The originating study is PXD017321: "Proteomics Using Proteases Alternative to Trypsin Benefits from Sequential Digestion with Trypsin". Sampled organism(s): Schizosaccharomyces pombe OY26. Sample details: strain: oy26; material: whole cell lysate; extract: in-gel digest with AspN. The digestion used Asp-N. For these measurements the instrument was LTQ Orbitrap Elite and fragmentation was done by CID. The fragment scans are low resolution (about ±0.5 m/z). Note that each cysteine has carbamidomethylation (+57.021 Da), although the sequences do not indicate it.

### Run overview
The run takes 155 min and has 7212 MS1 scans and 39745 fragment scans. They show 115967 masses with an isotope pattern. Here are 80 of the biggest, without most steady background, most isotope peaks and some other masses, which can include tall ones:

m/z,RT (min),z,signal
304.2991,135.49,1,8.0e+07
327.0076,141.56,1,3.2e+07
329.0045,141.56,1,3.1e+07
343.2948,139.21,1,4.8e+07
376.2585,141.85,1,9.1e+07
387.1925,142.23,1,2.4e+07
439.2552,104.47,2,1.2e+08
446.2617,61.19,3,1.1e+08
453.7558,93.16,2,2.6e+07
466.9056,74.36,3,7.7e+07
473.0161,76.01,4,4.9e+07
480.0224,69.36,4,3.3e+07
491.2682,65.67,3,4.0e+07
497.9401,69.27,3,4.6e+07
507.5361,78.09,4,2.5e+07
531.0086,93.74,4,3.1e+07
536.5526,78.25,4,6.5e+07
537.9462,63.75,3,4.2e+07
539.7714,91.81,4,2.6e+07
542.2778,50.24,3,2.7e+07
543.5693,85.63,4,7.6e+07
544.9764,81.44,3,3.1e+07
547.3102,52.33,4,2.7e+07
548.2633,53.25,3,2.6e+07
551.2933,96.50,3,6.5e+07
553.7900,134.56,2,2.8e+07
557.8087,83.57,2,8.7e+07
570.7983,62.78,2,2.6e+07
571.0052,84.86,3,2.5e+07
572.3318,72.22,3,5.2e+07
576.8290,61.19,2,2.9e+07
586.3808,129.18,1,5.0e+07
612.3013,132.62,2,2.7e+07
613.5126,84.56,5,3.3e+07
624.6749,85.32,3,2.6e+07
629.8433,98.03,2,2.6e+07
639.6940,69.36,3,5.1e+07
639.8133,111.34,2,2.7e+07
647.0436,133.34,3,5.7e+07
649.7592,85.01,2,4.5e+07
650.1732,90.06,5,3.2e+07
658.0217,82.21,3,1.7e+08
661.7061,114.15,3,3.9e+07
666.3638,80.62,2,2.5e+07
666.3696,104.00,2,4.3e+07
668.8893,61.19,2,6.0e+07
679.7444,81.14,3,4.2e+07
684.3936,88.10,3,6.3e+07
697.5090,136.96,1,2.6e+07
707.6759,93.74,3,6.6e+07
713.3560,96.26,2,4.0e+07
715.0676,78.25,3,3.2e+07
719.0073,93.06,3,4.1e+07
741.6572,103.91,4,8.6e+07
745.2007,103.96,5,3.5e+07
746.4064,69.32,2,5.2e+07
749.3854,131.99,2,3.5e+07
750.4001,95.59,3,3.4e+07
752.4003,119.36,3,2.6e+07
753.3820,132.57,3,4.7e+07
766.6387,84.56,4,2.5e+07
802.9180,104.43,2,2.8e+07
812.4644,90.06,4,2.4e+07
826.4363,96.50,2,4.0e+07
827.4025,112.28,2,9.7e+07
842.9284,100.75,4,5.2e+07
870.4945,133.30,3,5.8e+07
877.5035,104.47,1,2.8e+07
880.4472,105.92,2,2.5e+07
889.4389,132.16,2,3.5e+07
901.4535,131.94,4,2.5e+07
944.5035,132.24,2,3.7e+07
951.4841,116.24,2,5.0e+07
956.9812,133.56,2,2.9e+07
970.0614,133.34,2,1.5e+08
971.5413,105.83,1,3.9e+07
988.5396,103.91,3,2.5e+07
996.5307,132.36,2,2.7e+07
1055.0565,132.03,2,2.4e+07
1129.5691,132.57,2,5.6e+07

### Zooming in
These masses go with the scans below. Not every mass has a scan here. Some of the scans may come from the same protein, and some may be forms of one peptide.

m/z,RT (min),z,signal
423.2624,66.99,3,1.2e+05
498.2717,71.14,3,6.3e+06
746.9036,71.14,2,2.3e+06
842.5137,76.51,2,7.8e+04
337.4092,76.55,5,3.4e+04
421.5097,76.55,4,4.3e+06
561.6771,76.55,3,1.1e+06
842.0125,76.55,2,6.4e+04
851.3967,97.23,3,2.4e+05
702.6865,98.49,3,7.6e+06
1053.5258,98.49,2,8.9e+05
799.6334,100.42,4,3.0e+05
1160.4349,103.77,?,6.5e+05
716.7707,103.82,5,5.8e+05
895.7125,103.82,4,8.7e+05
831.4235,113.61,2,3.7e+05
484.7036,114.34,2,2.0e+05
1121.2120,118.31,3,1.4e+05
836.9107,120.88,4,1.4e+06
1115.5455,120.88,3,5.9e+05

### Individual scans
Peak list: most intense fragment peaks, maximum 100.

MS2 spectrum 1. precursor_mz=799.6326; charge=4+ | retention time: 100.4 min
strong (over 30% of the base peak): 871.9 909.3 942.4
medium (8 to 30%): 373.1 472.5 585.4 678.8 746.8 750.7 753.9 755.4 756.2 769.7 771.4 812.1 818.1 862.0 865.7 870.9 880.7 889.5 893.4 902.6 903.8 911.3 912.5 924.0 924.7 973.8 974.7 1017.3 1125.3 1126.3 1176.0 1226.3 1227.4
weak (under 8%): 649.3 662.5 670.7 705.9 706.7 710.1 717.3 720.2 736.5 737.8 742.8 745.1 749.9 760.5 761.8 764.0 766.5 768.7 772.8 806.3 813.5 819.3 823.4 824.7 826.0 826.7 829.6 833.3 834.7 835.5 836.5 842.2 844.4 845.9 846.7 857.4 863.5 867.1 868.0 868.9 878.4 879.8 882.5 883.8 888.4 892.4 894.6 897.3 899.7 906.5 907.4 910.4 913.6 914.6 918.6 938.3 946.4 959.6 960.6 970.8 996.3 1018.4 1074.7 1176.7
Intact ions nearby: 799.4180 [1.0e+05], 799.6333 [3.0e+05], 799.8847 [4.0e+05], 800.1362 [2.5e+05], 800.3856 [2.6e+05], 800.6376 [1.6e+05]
Fragment ions:
mz,ion
871.9,y16-H2O++ or y16-NH3++
755.4,y14++
818.1,y23+++
912.5,y7+
1017.3,y19++ or b28+++
880.7,y16++
1125.3,y21++
1226.3,y23++
1176.0,y22++
750.7,y21+++
373.1,b3+
973.8,y18++
893.4,b16++
585.4,b5+
812.1,y15++
913.6,y7+ isotope
662.5,y5+
Rank 1: DPCVLCTTSESGEHIVAGAGELHLEICLK
P(correct): 99%

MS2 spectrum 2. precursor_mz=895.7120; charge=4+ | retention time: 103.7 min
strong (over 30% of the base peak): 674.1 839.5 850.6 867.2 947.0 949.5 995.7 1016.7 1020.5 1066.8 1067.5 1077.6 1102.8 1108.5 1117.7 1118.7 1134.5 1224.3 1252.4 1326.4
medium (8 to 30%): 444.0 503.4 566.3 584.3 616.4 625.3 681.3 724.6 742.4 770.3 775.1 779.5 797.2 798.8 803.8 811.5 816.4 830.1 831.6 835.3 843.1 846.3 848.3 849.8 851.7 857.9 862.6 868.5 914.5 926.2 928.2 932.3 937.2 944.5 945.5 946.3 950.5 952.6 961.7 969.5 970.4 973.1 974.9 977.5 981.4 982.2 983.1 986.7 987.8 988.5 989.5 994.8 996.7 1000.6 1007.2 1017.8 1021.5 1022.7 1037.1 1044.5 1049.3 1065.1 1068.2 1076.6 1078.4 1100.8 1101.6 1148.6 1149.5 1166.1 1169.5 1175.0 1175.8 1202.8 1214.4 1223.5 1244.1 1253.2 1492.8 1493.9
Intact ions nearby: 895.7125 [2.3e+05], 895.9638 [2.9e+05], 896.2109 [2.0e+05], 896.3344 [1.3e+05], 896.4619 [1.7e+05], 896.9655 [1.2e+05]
Fragment ions:
mz,ion
1016.7,y19++
1020.5,y9+
850.6,y7+
1117.7,y21++
674.1,b11++
1066.8,y20++
949.5,y8+
1252.4,y24++
1134.5,b9+
1077.6,b8+
1044.5,b19++
616.4,y5+ or b10++
770.3,b6+
1021.5,y9+ isotope
952.6,y17++
950.5,y8+ isotope
945.5,b17++
851.7,y7+ isotope
1078.4,b8+ isotope
1166.1,b21++ or y22-H2O++
779.5,y6+
1148.6,y10+
1175.0,y22++
742.4,a6+
584.3,b5+
1492.8,y13+
Rank 1: DARKIWCFGPDTTGANVVVDQTKAVAYLNEIK
P(correct): 99%

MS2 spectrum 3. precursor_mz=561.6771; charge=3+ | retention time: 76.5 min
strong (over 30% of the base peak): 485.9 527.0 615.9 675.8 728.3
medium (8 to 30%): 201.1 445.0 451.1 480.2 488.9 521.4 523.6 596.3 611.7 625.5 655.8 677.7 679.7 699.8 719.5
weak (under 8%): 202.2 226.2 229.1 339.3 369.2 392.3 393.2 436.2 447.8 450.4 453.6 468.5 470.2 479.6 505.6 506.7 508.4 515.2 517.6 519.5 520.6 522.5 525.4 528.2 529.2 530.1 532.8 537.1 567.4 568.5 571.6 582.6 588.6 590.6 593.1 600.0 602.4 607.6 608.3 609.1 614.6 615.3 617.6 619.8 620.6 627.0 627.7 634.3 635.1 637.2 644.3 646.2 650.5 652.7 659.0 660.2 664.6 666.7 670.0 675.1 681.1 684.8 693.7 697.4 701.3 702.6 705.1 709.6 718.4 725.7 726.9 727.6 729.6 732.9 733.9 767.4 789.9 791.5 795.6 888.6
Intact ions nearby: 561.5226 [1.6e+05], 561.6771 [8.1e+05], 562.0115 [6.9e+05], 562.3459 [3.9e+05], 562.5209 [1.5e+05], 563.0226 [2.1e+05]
Fragment ions:
mz,ion
485.9,y13+++
728.3,y13++
527.0,b14+++
523.6,y14+++
679.7,y12++
445.0,y8++
201.1,a2+
625.5,b11++
567.4,b5+
888.6,y8+
229.1,b2+
718.4,y6+
568.5,b5+ isotope
Rank 1: DLPKLVEGLKRLSKS
P(correct): 99%

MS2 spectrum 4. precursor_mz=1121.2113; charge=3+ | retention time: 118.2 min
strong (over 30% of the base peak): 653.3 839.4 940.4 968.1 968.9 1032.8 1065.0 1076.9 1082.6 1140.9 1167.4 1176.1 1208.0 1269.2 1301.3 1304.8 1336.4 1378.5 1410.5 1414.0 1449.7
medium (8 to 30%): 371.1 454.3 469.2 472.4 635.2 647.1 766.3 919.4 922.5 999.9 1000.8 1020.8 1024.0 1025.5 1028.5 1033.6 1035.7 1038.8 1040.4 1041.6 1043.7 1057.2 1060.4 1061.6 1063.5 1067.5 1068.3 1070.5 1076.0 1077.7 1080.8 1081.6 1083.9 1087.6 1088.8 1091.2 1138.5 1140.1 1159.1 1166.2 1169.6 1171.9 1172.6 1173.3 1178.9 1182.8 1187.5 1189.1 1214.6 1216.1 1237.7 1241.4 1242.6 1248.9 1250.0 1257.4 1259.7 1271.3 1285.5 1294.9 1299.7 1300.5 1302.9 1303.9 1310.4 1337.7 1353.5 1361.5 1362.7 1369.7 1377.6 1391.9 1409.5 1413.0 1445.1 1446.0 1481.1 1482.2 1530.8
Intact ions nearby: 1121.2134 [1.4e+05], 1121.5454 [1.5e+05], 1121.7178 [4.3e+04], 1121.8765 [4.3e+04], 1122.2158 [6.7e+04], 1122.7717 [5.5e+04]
Fragment ions:
mz,ion
1301.3,y21++
1208.0,y20++
1410.5,y23++
940.4,y23+++
1336.4,y22++
1065.0,y17++
1446.0,y24++
1481.1,y25++
1172.6,y19++
1530.8,y26++
472.4,b5+
Rank 1: DSVVAAFAWASKEGPM[+15.9949]FEENLRSCRFN[+0.9840]IL
P(correct): 35%
Other possibilities: DSVVAAFAWASKEGPM[+15.9949]FEENLRSCRFNIL picked at isotope +1, 30%; DSVVAAFAWASKEGPM[+15.9949]FEEN[+0.9840]LRSCRFNIL, 25%

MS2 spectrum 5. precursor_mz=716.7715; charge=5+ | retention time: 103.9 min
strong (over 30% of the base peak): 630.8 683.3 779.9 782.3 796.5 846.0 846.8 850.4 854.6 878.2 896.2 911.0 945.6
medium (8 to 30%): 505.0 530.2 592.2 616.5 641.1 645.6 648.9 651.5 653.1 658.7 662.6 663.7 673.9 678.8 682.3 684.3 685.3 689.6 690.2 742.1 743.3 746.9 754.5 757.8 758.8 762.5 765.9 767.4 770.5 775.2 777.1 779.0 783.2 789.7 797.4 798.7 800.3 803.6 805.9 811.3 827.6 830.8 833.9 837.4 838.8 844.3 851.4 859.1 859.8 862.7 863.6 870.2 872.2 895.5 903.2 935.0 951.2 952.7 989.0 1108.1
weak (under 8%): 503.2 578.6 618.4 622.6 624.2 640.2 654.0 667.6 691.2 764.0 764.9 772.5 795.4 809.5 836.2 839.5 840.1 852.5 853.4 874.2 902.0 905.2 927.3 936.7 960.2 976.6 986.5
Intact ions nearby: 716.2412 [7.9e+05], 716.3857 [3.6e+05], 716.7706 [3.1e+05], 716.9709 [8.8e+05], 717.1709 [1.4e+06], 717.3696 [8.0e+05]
Same neutral mass as scan 2, at another charge and at about the same time. Recurring here: scan 2's b6+, b17++, y7+ and y17++.
Fragment ions:
mz,ion
846.0,y15++
796.5,y14++
630.8,b17+++
850.4,y7+
911.0,b25+++
945.6,b17++
770.5,b6+
952.7,y17++
851.4,y7+ isotope
616.5,y5+ or b10++
895.5,y16++
503.2,y4+
Rank 1: DARKIWCFGPDTTGANVVVDQTKAVAYLNEIK
P(correct): 99%

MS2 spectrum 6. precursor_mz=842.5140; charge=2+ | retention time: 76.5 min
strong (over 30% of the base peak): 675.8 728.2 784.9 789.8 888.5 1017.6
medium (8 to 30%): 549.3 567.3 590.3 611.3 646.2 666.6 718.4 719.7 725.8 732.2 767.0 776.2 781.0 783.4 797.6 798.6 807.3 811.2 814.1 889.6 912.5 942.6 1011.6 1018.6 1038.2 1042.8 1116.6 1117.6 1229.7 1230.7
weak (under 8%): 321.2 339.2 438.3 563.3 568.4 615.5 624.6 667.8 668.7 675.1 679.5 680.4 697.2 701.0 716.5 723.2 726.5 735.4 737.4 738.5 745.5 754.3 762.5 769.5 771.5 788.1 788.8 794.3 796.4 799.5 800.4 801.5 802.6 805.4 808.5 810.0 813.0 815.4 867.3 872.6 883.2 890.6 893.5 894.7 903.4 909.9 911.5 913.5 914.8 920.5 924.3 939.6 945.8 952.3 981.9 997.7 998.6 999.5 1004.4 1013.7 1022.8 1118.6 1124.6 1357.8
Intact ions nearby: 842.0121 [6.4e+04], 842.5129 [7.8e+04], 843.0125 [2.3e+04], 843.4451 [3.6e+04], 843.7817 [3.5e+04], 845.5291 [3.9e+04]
Fragment ions:
mz,ion
728.2,y13++
789.8,b14++
784.9,y14++
888.5,y8+
1017.6,y9+
1116.6,y10+
567.3,b5+
889.6,y8+ isotope
1229.7,y11+
1117.6,y10+ isotope
718.4,y6+
590.3,y5+
1018.6,y9+ isotope
1230.7,y11+ isotope
666.6,b6+
549.3,b5-H2O+
568.4,b5+ isotope
999.5,y9-H2O+
1357.8,y12+
321.2,y3+
Rank 1: DLPKLVEGLKRLSKS picked at isotope +1
P(correct): 99%

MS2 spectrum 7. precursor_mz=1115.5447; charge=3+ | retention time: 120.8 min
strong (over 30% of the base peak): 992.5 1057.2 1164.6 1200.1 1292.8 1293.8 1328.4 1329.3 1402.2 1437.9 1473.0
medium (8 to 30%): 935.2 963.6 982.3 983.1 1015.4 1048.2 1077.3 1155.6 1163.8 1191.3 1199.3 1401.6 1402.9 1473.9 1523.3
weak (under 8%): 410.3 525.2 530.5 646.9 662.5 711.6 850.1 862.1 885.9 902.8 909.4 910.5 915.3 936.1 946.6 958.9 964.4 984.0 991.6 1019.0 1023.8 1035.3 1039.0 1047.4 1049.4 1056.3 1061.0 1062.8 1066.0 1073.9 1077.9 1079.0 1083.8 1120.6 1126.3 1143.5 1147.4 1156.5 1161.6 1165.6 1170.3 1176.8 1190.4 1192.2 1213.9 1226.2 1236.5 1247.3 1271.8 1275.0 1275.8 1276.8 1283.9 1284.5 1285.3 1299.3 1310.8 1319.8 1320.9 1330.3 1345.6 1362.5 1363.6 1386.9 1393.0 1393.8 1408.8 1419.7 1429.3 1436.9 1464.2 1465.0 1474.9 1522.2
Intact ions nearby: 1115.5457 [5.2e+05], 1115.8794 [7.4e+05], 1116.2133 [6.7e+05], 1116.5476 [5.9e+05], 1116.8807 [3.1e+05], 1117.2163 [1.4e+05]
Fragment ions:
mz,ion
1292.8,y10+ or y21++
992.5,y16++
1328.4,y22++
1473.0,y25++
1401.6,y23++ or b14-H2O+
1163.8,y19++
935.2,y23+++
1155.6,y19-NH3++ or y19-H2O++
963.6,y15++
1199.3,y20++
1077.3,y28+++
982.3,y25+++
1015.4,y26+++
1120.6,y18++
909.4,y7+
525.2,b6-H2O+
910.5,y7+ isotope
1419.7,b14+
Rank 1: DSVVAAFAWASKEGPMFEENLRSCRFNIL
P(correct): 99%

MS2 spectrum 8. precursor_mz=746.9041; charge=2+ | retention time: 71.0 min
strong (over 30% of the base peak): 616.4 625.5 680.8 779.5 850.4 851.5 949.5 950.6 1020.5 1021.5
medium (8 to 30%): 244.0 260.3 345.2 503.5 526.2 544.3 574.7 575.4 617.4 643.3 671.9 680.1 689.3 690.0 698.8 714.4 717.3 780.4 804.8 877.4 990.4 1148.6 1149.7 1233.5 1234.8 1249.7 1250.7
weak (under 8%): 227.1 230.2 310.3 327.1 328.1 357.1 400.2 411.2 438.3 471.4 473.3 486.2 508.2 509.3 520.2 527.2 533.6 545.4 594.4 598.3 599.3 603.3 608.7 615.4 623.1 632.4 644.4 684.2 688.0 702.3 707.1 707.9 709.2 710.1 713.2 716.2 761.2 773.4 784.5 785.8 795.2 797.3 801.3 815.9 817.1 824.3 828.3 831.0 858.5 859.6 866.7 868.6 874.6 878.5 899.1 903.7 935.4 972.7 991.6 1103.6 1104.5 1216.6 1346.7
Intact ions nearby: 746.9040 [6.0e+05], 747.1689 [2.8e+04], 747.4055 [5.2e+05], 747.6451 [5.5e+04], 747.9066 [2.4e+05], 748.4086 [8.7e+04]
Relative to scan 2, the neutral mass is about 2087.03 Da lighter. The peaks in common include that scan's y6+, y7+, y8+, y9+ and y10+.
Fragment ions:
mz,ion
850.4,y7+
1020.5,y9+
949.5,y8+
779.5,y6+
1021.5,y9+ isotope
851.5,y7+ isotope
950.6,y8+ isotope
616.4,y5+
625.5,y11++
1148.6,y10+
544.3,b5+
643.3,b6+
526.2,b5-H2O+
689.3,y12++
1233.5,b11+
990.4,b9+
780.4,y6+ isotope
574.7,y10++
503.5,y4+
1249.7,y11+
714.4,b7+
1149.7,y10+ isotope
877.4,b8+
345.2,b3+
244.0,b2+
260.3,y2+
1250.7,y11+ isotope
991.6,b9+ isotope
327.1,b3-H2O+
473.3,b4+
1346.7,b12+
1216.6,b11-NH3+
227.1,b2-NH3+
486.2,y4-NH3+
598.3,y5-H2O+
545.4,b5+ isotope
1104.5,b10+
644.4,b6+ isotope
Rank 1: DQTKAVAYLNEIK
P(correct): 99%

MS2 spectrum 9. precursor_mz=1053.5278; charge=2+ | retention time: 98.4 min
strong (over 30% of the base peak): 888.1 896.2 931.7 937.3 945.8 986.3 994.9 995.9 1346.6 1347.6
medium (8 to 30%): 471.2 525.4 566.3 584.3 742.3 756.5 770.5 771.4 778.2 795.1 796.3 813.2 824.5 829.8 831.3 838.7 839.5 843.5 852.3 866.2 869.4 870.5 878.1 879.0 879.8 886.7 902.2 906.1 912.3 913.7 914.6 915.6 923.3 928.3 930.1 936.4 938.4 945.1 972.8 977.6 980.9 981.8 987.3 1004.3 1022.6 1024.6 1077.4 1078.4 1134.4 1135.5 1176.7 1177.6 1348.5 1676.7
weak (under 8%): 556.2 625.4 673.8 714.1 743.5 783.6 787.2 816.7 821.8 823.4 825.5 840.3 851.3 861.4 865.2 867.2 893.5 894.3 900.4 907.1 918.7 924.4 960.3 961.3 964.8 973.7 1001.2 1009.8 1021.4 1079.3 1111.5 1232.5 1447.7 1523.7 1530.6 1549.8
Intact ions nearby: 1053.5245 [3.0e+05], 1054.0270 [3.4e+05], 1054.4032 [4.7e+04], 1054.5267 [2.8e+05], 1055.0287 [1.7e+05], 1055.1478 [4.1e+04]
Against scan 2, the neutral mass is about 1473.78 Da lighter. Shared peaks include that scan's b5+, b6+, b8+, b9+ and b17++.
Fragment ions:
mz,ion
945.8,b17++
896.2,b16++
995.9,y18++
1346.6,b11+
994.9,b18++
1347.6,b11+ isotope
770.5,b6+
1077.4,b8+
1134.4,b9+
1135.5,b9+ isotope
1078.4,b8+ isotope
1176.7,y12+
584.3,b5+
566.3,b5-H2O+
742.3,a6+ or y8-H2O+
771.4,b6+ isotope
1676.7,b15+
912.3,b7-H2O+
471.2,b4+
1177.6,y12+ isotope
556.2,a5+
1447.7,b12+
1530.6,b13-H2O+
Rank 1: DARKIWCFGPDTTGANVVV
P(correct): 99%

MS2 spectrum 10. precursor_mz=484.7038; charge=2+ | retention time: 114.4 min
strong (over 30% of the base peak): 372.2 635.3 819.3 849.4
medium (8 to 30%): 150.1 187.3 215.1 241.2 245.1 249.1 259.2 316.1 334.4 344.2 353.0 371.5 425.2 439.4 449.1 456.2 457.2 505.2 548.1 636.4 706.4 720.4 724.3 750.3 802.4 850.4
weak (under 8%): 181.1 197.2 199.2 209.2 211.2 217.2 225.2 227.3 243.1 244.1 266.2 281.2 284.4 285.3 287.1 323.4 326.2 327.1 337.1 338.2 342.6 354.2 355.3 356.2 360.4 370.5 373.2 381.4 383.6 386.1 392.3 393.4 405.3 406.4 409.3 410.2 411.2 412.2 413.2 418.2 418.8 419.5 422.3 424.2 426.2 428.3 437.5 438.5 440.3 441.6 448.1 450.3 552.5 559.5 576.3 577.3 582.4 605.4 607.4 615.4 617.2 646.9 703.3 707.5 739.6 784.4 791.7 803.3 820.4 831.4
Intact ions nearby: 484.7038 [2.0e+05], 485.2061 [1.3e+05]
Fragment ions:
mz,ion
635.3,b5+
849.4,b7+
316.1,y3-H2O+
245.1,b2+
449.1,b4+
850.4,b7+ isotope
724.3,y6+
750.3,b6+
636.4,b5+ isotope
217.2,a2+
577.3,y5+
831.4,b7-H2O+
617.2,b5-H2O+
450.3,b4+ isotope
Rank 1: DEFGWDVT
P(correct): 99%

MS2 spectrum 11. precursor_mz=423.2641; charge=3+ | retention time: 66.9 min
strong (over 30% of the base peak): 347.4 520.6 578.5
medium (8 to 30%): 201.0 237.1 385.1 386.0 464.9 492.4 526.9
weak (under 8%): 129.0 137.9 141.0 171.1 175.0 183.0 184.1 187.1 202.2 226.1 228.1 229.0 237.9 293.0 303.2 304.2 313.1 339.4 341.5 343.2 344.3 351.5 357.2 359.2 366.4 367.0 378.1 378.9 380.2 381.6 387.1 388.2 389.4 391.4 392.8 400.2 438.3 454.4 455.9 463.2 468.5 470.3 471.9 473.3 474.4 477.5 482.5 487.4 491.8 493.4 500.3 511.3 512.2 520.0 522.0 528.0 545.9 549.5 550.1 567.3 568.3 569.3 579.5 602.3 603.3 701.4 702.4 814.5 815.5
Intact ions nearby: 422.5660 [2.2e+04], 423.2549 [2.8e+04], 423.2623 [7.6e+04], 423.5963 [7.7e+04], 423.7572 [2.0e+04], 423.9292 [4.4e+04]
Compared with scan 3, this peptide measures about 415.24 Da lighter. The peaks in common include scan 3's b2+ and b5+. Shifted by that mass, divided by the ion's charge: scan 3's y8+ to 473.3 (y4+ here), y8++ to 237.1 (y4++ here), y12++ to 471.9 (y8++ here), y13++ to 520.6 (y9++ here), y13+++ to 347.4 (y9+++ here).
Fragment ions:
mz,ion
520.6,y9++
347.4,y9+++
201.0,a2+
385.1,y10+++
237.1,y4++
471.9,y8++
473.3,y4+
229.0,b2+
602.3,y5+
814.5,y7+
567.3,b5+
511.3,y9-H2O++
474.4,y4+ isotope
568.3,b5+ isotope
603.3,y5+ isotope
815.5,y7+ isotope
Rank 1: DLPKLVEGLKR
P(correct): 99%

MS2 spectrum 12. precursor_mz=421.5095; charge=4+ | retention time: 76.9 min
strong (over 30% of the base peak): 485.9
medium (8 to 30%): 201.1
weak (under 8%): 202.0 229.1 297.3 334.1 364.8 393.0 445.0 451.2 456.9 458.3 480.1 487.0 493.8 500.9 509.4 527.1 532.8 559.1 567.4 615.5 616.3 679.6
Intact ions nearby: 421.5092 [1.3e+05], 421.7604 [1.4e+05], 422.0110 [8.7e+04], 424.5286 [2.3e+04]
Same neutral mass as scan 3, at another charge and at about the same time. Shared peaks include scan 3's b2+, y8++ and y13+++.
Fragment ions:
mz,ion
485.9,y13+++
201.1,a2+
615.5,y11++
445.0,y8++
509.4,y9++
229.1,b2+
Rank 1: DLPKLVEGLKRLSKS
P(correct): 99%

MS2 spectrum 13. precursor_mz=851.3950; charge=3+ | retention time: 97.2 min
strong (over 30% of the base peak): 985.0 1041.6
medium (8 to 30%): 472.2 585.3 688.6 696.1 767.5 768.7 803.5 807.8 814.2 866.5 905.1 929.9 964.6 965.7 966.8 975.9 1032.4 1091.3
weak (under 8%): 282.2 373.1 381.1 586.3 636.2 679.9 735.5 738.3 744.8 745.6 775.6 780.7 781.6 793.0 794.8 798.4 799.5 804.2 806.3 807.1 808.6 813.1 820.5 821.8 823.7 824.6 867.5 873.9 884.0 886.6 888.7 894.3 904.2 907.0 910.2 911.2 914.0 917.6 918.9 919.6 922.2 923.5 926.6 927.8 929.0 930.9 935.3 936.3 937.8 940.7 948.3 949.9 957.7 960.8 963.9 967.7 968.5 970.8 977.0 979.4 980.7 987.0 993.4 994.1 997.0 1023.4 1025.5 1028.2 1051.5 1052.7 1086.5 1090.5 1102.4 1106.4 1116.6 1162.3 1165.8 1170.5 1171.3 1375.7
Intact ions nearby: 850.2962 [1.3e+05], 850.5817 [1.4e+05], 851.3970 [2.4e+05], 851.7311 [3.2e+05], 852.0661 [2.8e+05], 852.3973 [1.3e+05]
Against scan 1, the neutral mass is about 643.34 Da lighter. Shared peaks include scan 1's b3+ and b5+. Moved by the same mass, divided by the ion's charge: that scan's y21++ to 803.5 (y16++ here).
Fragment ions:
mz,ion
767.5,y8+
688.6,y20-H2O+++
803.5,y16++
866.5,y9+
807.8,b23+++
585.3,b5+
1032.4,y20-H2O++
472.2,b4+
929.0,b17++
373.1,b3+
867.5,y9+ isotope
1116.6,y11+
1170.5,y22++
586.3,b5+ isotope
Rank 1: DPCVLCTTSESGEHIVAGAGELHL
P(correct): 99%

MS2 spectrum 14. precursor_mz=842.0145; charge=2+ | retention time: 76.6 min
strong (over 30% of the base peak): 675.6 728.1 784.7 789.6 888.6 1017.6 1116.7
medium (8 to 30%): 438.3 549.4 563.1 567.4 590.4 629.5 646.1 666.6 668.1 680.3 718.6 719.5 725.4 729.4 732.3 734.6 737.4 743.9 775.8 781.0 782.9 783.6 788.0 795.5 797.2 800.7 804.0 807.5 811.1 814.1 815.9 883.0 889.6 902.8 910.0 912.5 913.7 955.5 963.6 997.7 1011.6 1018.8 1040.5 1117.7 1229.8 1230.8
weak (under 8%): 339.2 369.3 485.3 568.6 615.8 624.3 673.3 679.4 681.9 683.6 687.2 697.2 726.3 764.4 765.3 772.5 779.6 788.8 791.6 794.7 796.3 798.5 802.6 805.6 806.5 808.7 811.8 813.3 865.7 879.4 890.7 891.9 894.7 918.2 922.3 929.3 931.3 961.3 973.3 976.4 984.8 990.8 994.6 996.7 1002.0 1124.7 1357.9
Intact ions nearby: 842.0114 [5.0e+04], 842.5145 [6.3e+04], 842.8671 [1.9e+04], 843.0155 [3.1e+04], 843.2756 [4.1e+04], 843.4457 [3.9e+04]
Same neutral mass as scan 3, at another charge and at about the same time. Recurring here: that scan's b5+, y6+, y8+ and y13++.
Fragment ions:
mz,ion
728.1,y13++
789.6,b14++
784.7,y14++
888.6,y8+
1017.6,y9+
1116.7,y10+
567.4,b5+
1229.8,y11+
1117.7,y10+ isotope
718.6,y6+
590.4,y5+
1018.8,y9+ isotope
889.6,y8+ isotope
1230.8,y11+ isotope
666.6,b6+
549.4,b5-H2O+
795.5,b7+
568.6,b5+ isotope
1357.9,y12+
Rank 1: DLPKLVEGLKRLSKS
P(correct): 99%

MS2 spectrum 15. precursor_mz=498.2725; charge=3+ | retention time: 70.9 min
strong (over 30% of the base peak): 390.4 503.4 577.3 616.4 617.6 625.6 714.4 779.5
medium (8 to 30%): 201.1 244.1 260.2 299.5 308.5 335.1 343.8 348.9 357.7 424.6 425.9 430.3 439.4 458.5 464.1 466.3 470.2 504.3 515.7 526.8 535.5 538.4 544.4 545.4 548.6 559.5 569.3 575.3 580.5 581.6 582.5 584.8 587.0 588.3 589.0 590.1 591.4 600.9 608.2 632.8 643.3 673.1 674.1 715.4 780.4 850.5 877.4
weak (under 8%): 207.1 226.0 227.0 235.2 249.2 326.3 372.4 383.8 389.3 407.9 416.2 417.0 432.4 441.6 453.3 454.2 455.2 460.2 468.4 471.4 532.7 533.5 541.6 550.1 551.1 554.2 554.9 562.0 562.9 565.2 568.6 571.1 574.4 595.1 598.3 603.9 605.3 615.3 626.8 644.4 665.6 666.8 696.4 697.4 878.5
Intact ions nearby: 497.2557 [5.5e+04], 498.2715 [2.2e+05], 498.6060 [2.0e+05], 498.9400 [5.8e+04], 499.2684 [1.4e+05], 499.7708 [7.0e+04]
Same neutral mass as scan 8, at another charge and at about the same time. The peaks in common include scan 8's b7+, b8+, y2+, y4+, y5+, y6+, y7+ and y11++.
Fragment ions:
mz,ion
625.6,y11++
616.4,y5+
390.4,y6++
503.4,y4+
779.5,y6+
617.6,y5+ isotope
714.4,b7+
643.3,b6+
425.9,y7++
357.7,b7++
877.4,b8+
439.4,b8++
850.5,y7+
244.1,b2+
260.2,y2+
780.4,y6+ isotope
715.4,b7+ isotope
348.9,b7-H2O++
504.3,y4+ isotope
674.1,b12++
696.4,b7-H2O+
644.4,b6+ isotope
389.3,y3+
878.5,b8+ isotope
Rank 1: DQTKAVAYLNEIK
P(correct): 99%

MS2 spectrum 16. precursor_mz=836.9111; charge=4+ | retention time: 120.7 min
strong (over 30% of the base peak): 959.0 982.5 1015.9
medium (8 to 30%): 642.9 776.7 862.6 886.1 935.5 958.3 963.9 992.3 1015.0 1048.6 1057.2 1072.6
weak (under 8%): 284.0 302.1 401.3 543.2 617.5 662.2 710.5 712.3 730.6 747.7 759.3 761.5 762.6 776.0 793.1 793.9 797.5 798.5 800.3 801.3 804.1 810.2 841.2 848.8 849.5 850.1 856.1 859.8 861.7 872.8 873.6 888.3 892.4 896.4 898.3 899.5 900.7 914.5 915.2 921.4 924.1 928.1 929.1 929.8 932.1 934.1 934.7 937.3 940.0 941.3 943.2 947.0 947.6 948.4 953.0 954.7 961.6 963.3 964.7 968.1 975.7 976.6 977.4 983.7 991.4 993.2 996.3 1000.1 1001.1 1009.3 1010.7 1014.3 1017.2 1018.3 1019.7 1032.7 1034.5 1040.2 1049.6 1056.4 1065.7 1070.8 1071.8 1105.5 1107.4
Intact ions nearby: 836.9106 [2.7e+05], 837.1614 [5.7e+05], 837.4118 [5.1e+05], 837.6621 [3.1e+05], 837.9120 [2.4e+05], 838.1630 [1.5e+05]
Same neutral mass as scan 7, in a different charge state and at about the same time. Recurring here: scan 7's y15++, y16++ and y25+++.
Fragment ions:
mz,ion
982.5,y25+++
963.9,y15++
1048.6,y8-NH3+ or y27+++
992.3,y16++
886.1,y22+++
642.9,y15+++
776.7,y19+++
1056.4,y17++
710.5,b14++
849.5,y13++
284.0,b3-H2O+
776.0,y12++
Rank 1: DSVVAAFAWASKEGPMFEENLRSCRFNIL
P(correct): 99%

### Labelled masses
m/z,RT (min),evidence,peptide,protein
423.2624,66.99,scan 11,DLPKLVEGLKR,eft201
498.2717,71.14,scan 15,DQTKAVAYLNEIK,eft201
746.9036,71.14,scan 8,DQTKAVAYLNEIK,eft201
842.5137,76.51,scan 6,DLPKLVEGLKRLSKS picked at isotope +1,eft201
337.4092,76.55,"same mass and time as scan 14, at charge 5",DLPKLVEGLKRLSKS,eft201
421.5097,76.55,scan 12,DLPKLVEGLKRLSKS,eft201
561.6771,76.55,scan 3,DLPKLVEGLKRLSKS,eft201
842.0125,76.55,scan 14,DLPKLVEGLKRLSKS,eft201
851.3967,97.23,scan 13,DPCVLCTTSESGEHIVAGAGELHL,eft201
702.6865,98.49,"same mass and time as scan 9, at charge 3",DARKIWCFGPDTTGANVVV,eft201
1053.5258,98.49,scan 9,DARKIWCFGPDTTGANVVV,eft201
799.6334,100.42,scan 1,DPCVLCTTSESGEHIVAGAGELHLEICLK,eft201
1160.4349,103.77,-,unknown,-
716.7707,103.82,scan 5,DARKIWCFGPDTTGANVVVDQTKAVAYLNEIK,eft201
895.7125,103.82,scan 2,DARKIWCFGPDTTGANVVVDQTKAVAYLNEIK,eft201
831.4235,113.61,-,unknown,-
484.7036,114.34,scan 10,DEFGWDVT,eft201
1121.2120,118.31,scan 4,DSVVAAFAWASKEGPM[+15.9949]FEENLRSCRFN[+0.9840]IL (uncertain),eft201
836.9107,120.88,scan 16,DSVVAAFAWASKEGPMFEENLRSCRFNIL,eft201
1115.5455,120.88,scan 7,DSVVAAFAWASKEGPMFEENLRSCRFNIL,eft201

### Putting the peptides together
- Scans 1, 2, 3, 4, 5, 6, 7, 8, 9, 10, 11, 12, 13, 14, 15 and 16: 9 peptides of Elongation factor 2 (eft201, O14460). These scans cover residues 500-543 and 621-689 of its 842 residues.